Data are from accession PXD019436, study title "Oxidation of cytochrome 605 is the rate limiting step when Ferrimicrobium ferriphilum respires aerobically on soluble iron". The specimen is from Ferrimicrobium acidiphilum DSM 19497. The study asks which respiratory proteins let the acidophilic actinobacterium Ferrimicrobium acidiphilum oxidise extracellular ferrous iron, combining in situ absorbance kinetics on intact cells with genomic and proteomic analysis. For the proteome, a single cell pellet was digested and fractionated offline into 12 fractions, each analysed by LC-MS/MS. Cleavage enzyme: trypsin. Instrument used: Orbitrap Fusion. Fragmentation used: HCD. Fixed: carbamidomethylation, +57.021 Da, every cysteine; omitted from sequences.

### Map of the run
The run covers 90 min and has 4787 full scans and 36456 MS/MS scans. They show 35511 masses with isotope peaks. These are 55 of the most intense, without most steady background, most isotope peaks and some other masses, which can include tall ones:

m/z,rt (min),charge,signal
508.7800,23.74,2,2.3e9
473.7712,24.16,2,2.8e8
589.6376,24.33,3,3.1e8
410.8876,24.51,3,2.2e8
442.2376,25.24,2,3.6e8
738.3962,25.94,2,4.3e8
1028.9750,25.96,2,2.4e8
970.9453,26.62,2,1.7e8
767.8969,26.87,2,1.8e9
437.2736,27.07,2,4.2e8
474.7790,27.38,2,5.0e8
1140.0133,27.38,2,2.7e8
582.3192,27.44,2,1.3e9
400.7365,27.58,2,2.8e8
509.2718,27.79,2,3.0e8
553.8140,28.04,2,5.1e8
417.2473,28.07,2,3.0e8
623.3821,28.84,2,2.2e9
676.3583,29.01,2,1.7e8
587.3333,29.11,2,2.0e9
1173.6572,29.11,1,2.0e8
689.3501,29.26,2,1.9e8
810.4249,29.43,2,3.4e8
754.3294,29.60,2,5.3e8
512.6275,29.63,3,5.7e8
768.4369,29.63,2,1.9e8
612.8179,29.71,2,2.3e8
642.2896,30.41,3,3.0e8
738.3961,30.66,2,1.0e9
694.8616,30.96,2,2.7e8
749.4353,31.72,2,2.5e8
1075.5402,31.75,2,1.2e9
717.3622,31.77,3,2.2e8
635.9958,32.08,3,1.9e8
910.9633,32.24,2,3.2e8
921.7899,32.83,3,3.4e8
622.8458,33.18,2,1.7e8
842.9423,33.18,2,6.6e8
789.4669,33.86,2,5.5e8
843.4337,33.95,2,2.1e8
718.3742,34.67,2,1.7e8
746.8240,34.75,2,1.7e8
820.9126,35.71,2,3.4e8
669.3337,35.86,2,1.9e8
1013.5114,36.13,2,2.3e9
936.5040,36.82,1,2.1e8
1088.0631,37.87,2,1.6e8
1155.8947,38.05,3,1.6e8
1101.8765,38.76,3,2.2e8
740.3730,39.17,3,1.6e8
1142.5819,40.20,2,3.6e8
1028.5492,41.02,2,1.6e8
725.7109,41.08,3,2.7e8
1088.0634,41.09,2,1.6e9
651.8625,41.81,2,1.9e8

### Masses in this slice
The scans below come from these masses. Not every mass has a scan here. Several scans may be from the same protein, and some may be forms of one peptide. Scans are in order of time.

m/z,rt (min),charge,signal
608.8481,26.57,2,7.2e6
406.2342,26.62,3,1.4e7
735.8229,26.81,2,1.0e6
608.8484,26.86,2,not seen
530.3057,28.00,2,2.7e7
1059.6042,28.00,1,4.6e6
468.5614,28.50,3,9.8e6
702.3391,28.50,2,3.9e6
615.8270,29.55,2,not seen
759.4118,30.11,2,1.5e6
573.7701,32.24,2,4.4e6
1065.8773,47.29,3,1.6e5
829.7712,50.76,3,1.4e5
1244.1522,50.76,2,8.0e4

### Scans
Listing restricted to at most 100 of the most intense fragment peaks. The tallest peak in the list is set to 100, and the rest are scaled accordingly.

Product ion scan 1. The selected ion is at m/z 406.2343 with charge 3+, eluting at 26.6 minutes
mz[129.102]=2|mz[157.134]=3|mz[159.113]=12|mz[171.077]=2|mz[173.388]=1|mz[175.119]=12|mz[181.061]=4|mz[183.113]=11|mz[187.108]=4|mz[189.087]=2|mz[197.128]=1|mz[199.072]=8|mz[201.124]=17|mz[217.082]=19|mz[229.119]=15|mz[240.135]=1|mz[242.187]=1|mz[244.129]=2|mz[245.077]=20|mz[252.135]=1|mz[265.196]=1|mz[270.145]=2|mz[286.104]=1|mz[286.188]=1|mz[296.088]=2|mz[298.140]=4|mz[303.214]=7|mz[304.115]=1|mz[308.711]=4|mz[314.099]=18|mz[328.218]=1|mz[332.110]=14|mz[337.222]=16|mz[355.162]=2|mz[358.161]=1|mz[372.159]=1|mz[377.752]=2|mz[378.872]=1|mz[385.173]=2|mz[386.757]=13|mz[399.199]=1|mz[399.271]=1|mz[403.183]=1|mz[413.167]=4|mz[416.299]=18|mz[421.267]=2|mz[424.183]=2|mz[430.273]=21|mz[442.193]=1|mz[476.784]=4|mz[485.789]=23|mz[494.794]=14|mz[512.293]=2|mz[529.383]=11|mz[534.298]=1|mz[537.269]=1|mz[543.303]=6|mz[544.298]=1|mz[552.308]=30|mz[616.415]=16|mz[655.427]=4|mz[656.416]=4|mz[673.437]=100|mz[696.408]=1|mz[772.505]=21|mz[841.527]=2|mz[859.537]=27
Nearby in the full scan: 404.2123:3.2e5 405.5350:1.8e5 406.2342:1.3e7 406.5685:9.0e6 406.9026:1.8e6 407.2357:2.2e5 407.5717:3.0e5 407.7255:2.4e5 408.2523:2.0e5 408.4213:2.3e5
Candidate: LN[Deamidated]ESVGSILKR 0.99
From: Glutathione transport system permease protein GsiC (gsiC1, A0A0D8FXV7)
Interpreted peaks: 159.11 [internal-SV-CO], 175.12 [y1], 187.11 [internal-SV], 189.09 [internal-ES-CO], 199.07 [internal-ES-H2O], 201.12 [a2], 217.08 [internal-ES], 229.12 [b2], 242.19 [internal-LK], 244.13 [internal-SVG], 245.08 [internal-N[Deamidated]E], 265.20 [y4 2+], 286.19 [y2-NH3], 303.21 [y2], 308.71 [y5 2+], 314.10 [internal-N[Deamidated]ES-H2O], 328.22 [y6-H2O 2+], 332.11 [internal-N[Deamidated]ES], 337.22 [y6 2+], 358.16 [b3], 377.75 [y7-H2O 2+], 386.76 [y7 2+], 399.27 [y3-NH3], 416.30 [y3], 421.27 [y8-H2O 2+], 430.27 [y8 2+], 485.79 [y9-H2O 2+], 494.79 [y9 2+], 529.38 [y4], 543.30 [y10-H2O 2+], 552.31 [y10 2+], 616.42 [y5], 655.43 [y6-H2O], 656.42 [y6-NH3], 673.44 [y6], 772.51 [y7], 841.53 [y8-H2O], 859.54 [y8]

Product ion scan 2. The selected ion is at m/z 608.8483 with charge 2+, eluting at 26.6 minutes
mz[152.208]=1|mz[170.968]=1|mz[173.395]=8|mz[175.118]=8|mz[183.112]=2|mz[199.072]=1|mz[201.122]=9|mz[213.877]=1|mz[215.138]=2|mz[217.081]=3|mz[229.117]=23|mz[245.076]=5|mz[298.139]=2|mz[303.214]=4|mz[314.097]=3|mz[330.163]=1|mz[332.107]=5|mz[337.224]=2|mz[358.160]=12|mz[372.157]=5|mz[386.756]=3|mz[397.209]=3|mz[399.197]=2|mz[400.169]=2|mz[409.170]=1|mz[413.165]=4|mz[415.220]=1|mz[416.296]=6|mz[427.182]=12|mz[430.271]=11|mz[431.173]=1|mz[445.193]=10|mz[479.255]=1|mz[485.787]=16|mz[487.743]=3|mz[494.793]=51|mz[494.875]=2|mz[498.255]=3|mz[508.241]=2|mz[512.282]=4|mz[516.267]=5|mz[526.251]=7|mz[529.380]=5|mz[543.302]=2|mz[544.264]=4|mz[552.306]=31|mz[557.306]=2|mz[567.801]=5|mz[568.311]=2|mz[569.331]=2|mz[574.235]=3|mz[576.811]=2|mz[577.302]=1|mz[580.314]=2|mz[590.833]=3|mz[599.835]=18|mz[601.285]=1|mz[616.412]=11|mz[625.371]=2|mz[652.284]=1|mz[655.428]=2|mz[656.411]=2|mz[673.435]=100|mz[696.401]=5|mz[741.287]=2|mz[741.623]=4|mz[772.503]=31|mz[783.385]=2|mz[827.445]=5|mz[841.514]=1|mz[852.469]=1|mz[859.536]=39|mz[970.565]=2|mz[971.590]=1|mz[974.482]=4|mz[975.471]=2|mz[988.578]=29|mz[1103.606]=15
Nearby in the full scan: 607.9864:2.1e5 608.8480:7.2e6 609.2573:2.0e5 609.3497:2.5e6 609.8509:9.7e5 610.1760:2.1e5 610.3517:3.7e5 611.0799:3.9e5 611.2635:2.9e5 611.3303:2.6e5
Same neutral mass as scan 1, in a different charge state and at about the same time. The peaks in common include scan 1's y6, y6 2+, y7, y7 2+, y8, y8 2+, y9 2+ and y10 2+.
Candidate: LN[Deamidated]ESVGSILKR 0.99
From: Glutathione transport system permease protein GsiC (gsiC1, A0A0D8FXV7)
Interpreted peaks: 175.12 [y1], 199.07 [internal-ES-H2O], 201.12 [a2], 217.08 [internal-ES], 229.12 [b2], 245.08 [internal-N[Deamidated]E], 303.21 [y2], 314.10 [internal-N[Deamidated]ES-H2O], 330.16 [a3], 332.11 [internal-N[Deamidated]ES], 337.22 [y6 2+], 358.16 [b3], 386.76 [y7 2+], 416.30 [y3], 427.18 [b4-H2O], 430.27 [y8 2+], 445.19 [b4], 485.79 [y9-H2O 2+], 494.79 [y9 2+], 516.27 [a5], 526.25 [b5-H2O], 529.38 [y4], 543.30 [y10-H2O 2+], 544.26 [b5], 552.31 [y10 2+], 601.29 [b6], 616.41 [y5], 655.43 [y6-H2O], 656.41 [y6-NH3], 673.44 [y6], 772.50 [y7], 783.39 [b8-H2O], 859.54 [y8], 970.57 [y9-H2O], 988.58 [y9], 1103.61 [y10]

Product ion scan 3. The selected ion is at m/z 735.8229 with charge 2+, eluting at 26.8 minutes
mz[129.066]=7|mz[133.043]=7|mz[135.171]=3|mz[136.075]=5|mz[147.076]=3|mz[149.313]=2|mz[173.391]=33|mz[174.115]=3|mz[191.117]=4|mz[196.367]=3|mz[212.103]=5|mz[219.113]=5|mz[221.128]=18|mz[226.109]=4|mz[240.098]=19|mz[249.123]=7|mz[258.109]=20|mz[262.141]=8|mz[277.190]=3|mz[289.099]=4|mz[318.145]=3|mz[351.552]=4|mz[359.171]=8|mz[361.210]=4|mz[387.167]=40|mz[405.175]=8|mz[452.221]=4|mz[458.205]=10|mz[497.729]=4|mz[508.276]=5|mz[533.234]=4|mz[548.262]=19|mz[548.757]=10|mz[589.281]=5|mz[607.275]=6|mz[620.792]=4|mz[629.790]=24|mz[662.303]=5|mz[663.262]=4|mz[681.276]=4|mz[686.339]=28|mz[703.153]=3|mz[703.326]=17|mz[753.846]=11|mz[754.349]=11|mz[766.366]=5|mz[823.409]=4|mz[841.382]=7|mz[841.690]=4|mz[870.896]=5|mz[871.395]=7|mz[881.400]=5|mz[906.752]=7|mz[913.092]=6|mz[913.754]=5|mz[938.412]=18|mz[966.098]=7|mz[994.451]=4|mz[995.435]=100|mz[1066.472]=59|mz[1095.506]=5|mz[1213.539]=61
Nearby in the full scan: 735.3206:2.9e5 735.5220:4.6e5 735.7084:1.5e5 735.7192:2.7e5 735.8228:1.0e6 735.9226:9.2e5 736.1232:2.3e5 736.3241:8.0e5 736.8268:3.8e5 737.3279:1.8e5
Candidate: EQFAGGDEEFVDK 0.99
From: ATP-binding protein (FEAC_07720, A0A0D8FVM5)
Interpreted peaks: 129.07 [internal-AG], 191.12 [internal-FA-CO], 219.11 [internal-FA], 240.10 [b2-H2O], 258.11 [b2], 262.14 [y2], 361.21 [y3], 387.17 [b3-H2O], 405.18 [b3], 458.21 [b4-H2O], 508.28 [y4], 533.23 [b5], 607.28 [y11 2+], 662.30 [y12-H2O 2+], 766.37 [y6], 881.40 [y7], 938.41 [y8], 995.44 [y9], 1066.47 [y10], 1213.54 [y11]

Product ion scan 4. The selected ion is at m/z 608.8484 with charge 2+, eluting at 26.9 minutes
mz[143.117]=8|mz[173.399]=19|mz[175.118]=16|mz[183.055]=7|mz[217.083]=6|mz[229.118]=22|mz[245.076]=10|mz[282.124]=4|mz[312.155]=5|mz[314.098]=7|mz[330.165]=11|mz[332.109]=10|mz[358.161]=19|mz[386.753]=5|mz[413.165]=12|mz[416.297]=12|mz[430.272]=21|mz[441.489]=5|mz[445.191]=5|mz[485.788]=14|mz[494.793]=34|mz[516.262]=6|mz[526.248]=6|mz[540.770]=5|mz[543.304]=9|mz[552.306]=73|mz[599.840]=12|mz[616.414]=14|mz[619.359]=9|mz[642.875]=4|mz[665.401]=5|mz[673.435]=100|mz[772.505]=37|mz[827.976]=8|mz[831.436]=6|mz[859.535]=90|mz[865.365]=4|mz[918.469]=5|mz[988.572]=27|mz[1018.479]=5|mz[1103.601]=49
The same precursor as scan 2 and at about the same time. Recurring here: scan 2's y7, y7 2+, y8, y8 2+, y9, y9 2+, y10 and y10 2+.
Candidate: LN[Deamidated]ESVGSILKR 0.99
From: Glutathione transport system permease protein GsiC (gsiC1, A0A0D8FXV7)
Interpreted peaks: 175.12 [y1], 217.08 [internal-ES], 229.12 [b2], 245.08 [internal-N[Deamidated]E], 314.10 [internal-N[Deamidated]ES-H2O], 330.17 [a3], 332.11 [internal-N[Deamidated]ES], 358.16 [b3], 386.75 [y7 2+], 416.30 [y3], 430.27 [y8 2+], 445.19 [b4], 485.79 [y9-H2O 2+], 494.79 [y9 2+], 526.25 [b5-H2O], 543.30 [y10-H2O 2+], 552.31 [y10 2+], 599.84 [parent-H2O 2+], 616.41 [y5], 673.44 [y6], 772.51 [y7], 859.54 [y8], 988.57 [y9], 1103.60 [y10]

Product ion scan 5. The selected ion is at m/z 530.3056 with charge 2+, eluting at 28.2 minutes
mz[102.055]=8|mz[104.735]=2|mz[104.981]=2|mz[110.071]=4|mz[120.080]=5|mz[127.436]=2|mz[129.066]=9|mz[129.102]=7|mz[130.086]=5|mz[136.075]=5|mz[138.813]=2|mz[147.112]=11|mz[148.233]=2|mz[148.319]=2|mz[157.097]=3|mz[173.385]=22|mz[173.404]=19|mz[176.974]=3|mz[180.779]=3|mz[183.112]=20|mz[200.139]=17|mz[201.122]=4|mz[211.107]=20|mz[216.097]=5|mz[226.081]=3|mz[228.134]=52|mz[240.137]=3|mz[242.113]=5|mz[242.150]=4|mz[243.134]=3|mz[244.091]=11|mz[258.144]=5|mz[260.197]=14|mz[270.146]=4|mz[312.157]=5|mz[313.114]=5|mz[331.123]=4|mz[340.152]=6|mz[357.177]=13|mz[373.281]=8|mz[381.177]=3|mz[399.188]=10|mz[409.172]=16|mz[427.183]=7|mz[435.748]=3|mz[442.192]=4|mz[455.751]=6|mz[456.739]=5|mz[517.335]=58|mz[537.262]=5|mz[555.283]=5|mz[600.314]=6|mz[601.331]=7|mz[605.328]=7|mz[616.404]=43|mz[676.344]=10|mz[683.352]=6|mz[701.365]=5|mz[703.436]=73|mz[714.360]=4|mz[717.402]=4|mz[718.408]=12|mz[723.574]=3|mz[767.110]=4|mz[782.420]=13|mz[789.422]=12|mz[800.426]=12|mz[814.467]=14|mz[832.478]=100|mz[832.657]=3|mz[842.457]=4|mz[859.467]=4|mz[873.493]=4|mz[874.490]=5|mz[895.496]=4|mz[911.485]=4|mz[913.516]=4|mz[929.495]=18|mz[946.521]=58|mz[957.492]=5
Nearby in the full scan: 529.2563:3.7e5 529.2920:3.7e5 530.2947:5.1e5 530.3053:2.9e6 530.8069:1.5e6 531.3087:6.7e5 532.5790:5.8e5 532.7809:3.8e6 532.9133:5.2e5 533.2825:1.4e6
Candidate: LNESVGSILK 0.99
From: Glutathione transport system permease protein GsiC (gsiC1, A0A0D8FXV7)
Interpreted peaks: 102.06 [Imm-E], 129.10 [y1-H2O], 130.09 [y1-NH3], 147.11 [y1], 157.10 [internal-VG], 183.11 [internal-SI-H2O], 200.14 [a2], 201.12 [internal-SI], 211.11 [b2-NH3], 216.10 [internal-NE-CO], 226.08 [internal-NE-H2O], 228.13 [b2], 240.14 [internal-GSI-H2O], 244.09 [internal-NE], 258.14 [internal-GSI], 260.20 [y2], 313.11 [internal-NES-H2O], 331.12 [internal-NES], 340.15 [b3-NH3], 357.18 [b3], 373.28 [y3], 427.18 [b4-NH3], 517.34 [y5], 616.40 [y6], 703.44 [y7], 814.47 [y8-H2O], 832.48 [y8], 895.50 [b9-H2O], 929.50 [y9-NH3], 946.52 [y9]
Probable co-eluting peptide: SPGVLFQPGR, 2+, precursor 529.29. Ions: 242.11 [b3], 601.33 [b6], 717.40 [y6], 873.49 [y8]

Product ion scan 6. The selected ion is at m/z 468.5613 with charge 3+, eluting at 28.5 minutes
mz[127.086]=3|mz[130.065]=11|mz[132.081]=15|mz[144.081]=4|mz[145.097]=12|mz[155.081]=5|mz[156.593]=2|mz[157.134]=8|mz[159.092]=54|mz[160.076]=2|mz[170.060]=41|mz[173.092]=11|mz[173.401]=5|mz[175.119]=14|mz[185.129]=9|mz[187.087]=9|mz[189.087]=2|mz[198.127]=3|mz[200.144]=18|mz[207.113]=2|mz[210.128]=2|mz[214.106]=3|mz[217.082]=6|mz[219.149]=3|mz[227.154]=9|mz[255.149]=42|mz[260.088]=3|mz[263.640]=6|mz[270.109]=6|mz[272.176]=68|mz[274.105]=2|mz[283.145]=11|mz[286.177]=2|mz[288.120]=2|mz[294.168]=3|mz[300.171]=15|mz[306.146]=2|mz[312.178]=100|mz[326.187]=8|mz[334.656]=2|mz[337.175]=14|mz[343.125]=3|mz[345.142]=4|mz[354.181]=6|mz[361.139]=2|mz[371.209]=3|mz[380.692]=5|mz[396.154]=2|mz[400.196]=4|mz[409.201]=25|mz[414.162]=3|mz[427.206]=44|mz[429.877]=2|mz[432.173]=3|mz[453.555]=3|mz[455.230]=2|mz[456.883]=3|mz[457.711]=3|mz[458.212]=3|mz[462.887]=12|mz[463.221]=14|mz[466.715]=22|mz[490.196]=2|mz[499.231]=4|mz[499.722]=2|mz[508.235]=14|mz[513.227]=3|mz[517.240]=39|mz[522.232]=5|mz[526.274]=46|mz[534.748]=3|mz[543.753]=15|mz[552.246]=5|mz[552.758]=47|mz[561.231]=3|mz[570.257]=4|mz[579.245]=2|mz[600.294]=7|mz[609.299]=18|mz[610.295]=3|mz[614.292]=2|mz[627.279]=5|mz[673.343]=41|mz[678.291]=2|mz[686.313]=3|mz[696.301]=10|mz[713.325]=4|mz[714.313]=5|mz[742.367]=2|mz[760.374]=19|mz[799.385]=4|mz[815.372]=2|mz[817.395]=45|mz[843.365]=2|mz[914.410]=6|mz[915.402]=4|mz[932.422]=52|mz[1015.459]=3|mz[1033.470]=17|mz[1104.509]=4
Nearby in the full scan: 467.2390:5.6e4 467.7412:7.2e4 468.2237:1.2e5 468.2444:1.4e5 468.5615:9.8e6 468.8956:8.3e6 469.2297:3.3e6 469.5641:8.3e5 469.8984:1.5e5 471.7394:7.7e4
Candidate: WLATDGSFVDHR 0.99
From: ATP-binding protein (FEAC_07720, A0A0D8FVM5)
Interpreted peaks: 145.10 [internal-AT-CO], 155.08 [internal-AT-H2O], 156.59 [y2 2+], 157.13 [internal-LA-CO], 159.09 [Imm-W], 173.09 [internal-AT], 175.12 [y1], 185.13 [internal-LA], 189.09 [internal-TD-CO], 214.11 [y3 2+], 217.08 [internal-TD], 260.09 [internal-DGS], 263.64 [y4 2+], 270.11 [internal-ATD-H2O], 272.18 [a2], 274.11 [internal-TDG], 286.18 [internal-LAT], 288.12 [internal-ATD], 294.17 [y2-H2O], 300.17 [b2], 312.18 [y2], 337.18 [y5 2+], 345.14 [internal-ATDG], 361.14 [internal-TDGS], 371.21 [b3], 380.69 [y6 2+], 400.20 [y7-H2O 2+], 409.20 [y7 2+], 427.21 [y3], 457.71 [y8-H2O 2+], 458.21 [y8-H2O 2+ 13C], 462.89 [parent-NH3 3+], 463.22 [parent-NH3 3+ 13C], 466.72 [y8 2+], 499.23 [internal-FVDH], 508.24 [y9-H2O 2+], 517.24 [y9 2+], 526.27 [y4], 543.75 [y10-H2O 2+], 552.76 [y10 2+], 600.29 [y11-H2O 2+], 609.30 [y11 2+], 673.34 [y5], 713.33 [b7-H2O], 742.37 [y6-H2O], 760.37 [y6], 799.39 [y7-H2O], 817.40 [y7], 914.41 [y8-H2O], 915.40 [y8-NH3], 932.42 [y8], 1015.46 [y9-H2O], 1033.47 [y9], 1104.51 [y10]

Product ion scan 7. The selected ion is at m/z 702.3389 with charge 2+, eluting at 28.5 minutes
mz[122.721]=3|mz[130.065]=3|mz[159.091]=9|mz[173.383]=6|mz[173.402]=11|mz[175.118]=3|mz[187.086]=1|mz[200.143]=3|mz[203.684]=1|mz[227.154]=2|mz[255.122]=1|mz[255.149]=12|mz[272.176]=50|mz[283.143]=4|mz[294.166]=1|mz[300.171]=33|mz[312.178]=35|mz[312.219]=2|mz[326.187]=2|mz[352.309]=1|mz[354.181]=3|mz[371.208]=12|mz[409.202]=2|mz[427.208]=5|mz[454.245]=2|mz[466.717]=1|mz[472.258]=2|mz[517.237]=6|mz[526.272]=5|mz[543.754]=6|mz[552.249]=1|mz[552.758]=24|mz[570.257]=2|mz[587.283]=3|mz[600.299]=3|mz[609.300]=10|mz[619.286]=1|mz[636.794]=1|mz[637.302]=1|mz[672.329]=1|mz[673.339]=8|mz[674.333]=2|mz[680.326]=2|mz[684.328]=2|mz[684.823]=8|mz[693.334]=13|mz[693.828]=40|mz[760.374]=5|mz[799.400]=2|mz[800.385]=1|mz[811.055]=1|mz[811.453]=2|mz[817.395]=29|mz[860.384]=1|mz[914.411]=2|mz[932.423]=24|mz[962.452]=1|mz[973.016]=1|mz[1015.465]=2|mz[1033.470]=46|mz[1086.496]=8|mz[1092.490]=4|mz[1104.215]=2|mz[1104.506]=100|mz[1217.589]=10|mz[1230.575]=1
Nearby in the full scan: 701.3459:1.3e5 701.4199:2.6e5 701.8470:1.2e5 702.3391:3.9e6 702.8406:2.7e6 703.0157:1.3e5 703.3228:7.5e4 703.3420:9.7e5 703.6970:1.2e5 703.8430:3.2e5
The same neutral mass as scan 6, in a different charge state and at about the same time. Shared peaks include that scan's y7 2+, y8, y8 2+, y9, y9 2+, y10, y10 2+ and y11 2+.
Candidate: WLATDGSFVDHR 0.99
From: ATP-binding protein (FEAC_07720, A0A0D8FVM5)
Interpreted peaks: 159.09 [Imm-W], 175.12 [y1], 272.18 [a2], 294.17 [y2-H2O], 300.17 [b2], 312.18 [y2], 371.21 [b3], 409.20 [y7 2+], 427.21 [y3], 454.25 [b4-H2O], 466.72 [y8 2+], 472.26 [b4], 517.24 [y9 2+], 526.27 [y4], 543.75 [y10-H2O 2+], 552.76 [y10 2+], 587.28 [b5], 600.30 [y11-H2O 2+], 609.30 [y11 2+], 673.34 [y5], 693.33 [parent-H2O 2+], 693.83 [parent-NH3 2+], 760.37 [y6], 817.40 [y7], 914.41 [y8-H2O], 932.42 [y8], 1015.47 [y9-H2O], 1033.47 [y9], 1086.50 [y10-H2O], 1092.49 [b10], 1104.51 [y10], 1217.59 [y11]

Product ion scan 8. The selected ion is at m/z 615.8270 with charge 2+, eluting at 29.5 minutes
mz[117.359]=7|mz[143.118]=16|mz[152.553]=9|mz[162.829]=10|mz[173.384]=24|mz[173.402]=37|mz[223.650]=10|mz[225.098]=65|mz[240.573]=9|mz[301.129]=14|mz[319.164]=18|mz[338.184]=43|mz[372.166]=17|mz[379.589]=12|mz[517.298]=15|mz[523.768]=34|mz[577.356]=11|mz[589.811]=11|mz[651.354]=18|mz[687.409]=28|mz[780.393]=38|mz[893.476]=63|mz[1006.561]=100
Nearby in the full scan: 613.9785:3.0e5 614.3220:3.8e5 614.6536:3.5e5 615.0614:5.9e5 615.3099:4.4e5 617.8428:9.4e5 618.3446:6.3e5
Candidate: SHLLEYLAQ[Deamidated]R 0.80
From: ATP-binding protein (FEAC_07720, A0A0D8FVM5), if the peptide is right
Interpreted peaks: 225.10 [b2], 338.18 [b3], 651.35 [y5], 780.39 [y6], 893.48 [y7], 1006.56 [y8]

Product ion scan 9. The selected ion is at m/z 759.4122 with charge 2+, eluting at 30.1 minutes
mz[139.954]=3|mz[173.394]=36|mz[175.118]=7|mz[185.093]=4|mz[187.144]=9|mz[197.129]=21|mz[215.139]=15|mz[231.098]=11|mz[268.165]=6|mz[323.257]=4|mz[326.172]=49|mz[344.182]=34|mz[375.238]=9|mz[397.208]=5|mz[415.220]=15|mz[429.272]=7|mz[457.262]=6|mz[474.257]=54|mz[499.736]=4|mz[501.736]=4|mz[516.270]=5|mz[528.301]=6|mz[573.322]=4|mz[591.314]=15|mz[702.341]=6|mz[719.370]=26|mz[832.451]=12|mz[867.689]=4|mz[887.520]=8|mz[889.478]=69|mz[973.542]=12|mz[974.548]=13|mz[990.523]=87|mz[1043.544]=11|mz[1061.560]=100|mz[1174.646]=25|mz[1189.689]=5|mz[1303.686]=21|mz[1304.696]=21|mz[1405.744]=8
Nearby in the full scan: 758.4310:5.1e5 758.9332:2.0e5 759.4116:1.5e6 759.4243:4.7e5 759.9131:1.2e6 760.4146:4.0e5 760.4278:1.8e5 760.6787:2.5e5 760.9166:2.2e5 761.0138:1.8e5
Candidate: ITEIATGLQTDSLR 0.99
From: ATP-binding protein (FEAC_07720, A0A0D8FVM5)
Interpreted peaks: 175.12 [y1], 187.14 [a2], 197.13 [b2-H2O], 215.14 [b2], 231.10 [internal-TE], 326.17 [b3-H2O], 344.18 [b3], 375.24 [y3], 415.22 [internal-TEIA], 429.27 [a4], 457.26 [b4], 528.30 [b5], 591.31 [y5], 702.34 [y6-NH3], 719.37 [y6], 832.45 [y7], 889.48 [y8], 990.52 [y9], 1043.54 [y10-H2O], 1061.56 [y10], 1174.65 [y11], 1303.69 [y12], 1304.70 [y12 13C]

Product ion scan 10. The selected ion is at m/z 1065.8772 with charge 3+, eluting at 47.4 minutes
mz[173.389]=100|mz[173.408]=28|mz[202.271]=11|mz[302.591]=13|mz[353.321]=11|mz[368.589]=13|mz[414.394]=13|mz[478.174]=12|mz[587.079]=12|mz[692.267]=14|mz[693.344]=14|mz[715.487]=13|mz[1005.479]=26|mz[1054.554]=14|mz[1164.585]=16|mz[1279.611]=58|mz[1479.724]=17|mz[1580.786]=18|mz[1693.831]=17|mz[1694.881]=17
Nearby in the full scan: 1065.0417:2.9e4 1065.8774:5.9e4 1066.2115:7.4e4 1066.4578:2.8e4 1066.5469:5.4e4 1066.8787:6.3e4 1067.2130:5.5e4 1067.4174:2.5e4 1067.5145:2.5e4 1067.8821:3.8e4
Candidate: LQGASHDPQAPVTTVLTTVDDFESEVLVAR 0.60
From: ATP-binding protein (FEAC_07720, A0A0D8FVM5), if the peptide is right
Interpreted peaks: 693.34 [b14-H2O 2+], 1005.48 [b10], 1164.59 [y10], 1279.61 [y11], 1479.72 [y13], 1580.79 [y14], 1693.83 [y15]

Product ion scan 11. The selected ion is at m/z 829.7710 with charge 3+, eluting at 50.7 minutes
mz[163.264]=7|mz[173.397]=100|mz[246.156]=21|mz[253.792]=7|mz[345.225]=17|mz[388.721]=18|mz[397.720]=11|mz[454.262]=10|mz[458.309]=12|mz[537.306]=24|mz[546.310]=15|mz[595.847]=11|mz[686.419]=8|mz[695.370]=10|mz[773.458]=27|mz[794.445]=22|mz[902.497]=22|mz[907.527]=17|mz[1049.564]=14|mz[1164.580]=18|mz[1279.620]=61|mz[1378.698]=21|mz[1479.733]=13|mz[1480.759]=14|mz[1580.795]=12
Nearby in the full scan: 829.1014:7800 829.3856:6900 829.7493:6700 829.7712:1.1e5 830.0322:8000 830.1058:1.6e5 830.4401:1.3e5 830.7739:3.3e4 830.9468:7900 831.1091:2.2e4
Candidate: PQAPVTTVLTTVDDFESEVLVAR 0.99
From: ATP-binding protein (FEAC_07720, A0A0D8FVM5)
Interpreted peaks: 246.16 [y2], 345.23 [y3], 458.31 [y4], 686.42 [y6], 695.37 [b7], 773.46 [y7], 794.45 [b8], 902.50 [y8], 907.53 [b9], 1049.56 [y9], 1164.58 [y10], 1279.62 [y11], 1378.70 [y12], 1479.73 [y13], 1580.80 [y14]

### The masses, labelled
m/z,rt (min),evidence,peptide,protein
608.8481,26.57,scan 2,LN[Deamidated]ESVGSILKR,gsiC1
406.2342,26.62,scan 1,LN[Deamidated]ESVGSILKR,gsiC1
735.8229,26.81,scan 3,EQFAGGDEEFVDK,ATP-binding protein (A0A0D8FVM5)
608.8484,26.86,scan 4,LN[Deamidated]ESVGSILKR,gsiC1
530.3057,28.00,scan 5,LNESVGSILK,gsiC1
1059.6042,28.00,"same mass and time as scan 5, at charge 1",LNESVGSILK,gsiC1
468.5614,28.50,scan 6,WLATDGSFVDHR,ATP-binding protein (A0A0D8FVM5)
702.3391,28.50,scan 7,WLATDGSFVDHR,ATP-binding protein (A0A0D8FVM5)
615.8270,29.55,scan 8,SHLLEYLAQ[Deamidated]R (uncertain),"ATP-binding protein (A0A0D8FVM5), if the peptide is right"
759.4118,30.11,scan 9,ITEIATGLQTDSLR,ATP-binding protein (A0A0D8FVM5)
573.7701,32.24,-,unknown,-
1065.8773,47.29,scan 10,LQGASHDPQAPVTTVLTTVDDFESEVLVAR (uncertain),"ATP-binding protein (A0A0D8FVM5), if the peptide is right"
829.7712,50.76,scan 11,PQAPVTTVLTTVDDFESEVLVAR,ATP-binding protein (A0A0D8FVM5)
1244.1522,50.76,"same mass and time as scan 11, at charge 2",PQAPVTTVLTTVDDFESEVLVAR,ATP-binding protein (A0A0D8FVM5)

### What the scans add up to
- Scans 1, 2, 4 and 5: 2 peptides of Glutathione transport system permease protein GsiC (gsiC1, A0A0D8FXV7). These scans cover residues 83-93 of its 314 residues.
- Scans 3, 6, 7, 9 and 11: 4 peptides of ATP-binding protein (FEAC_07720, A0A0D8FVM5). These scans cover residues 133-146, 153-164, 173-185 and 279-301 of its 427 residues. Scans 8 and 10 may belong here too.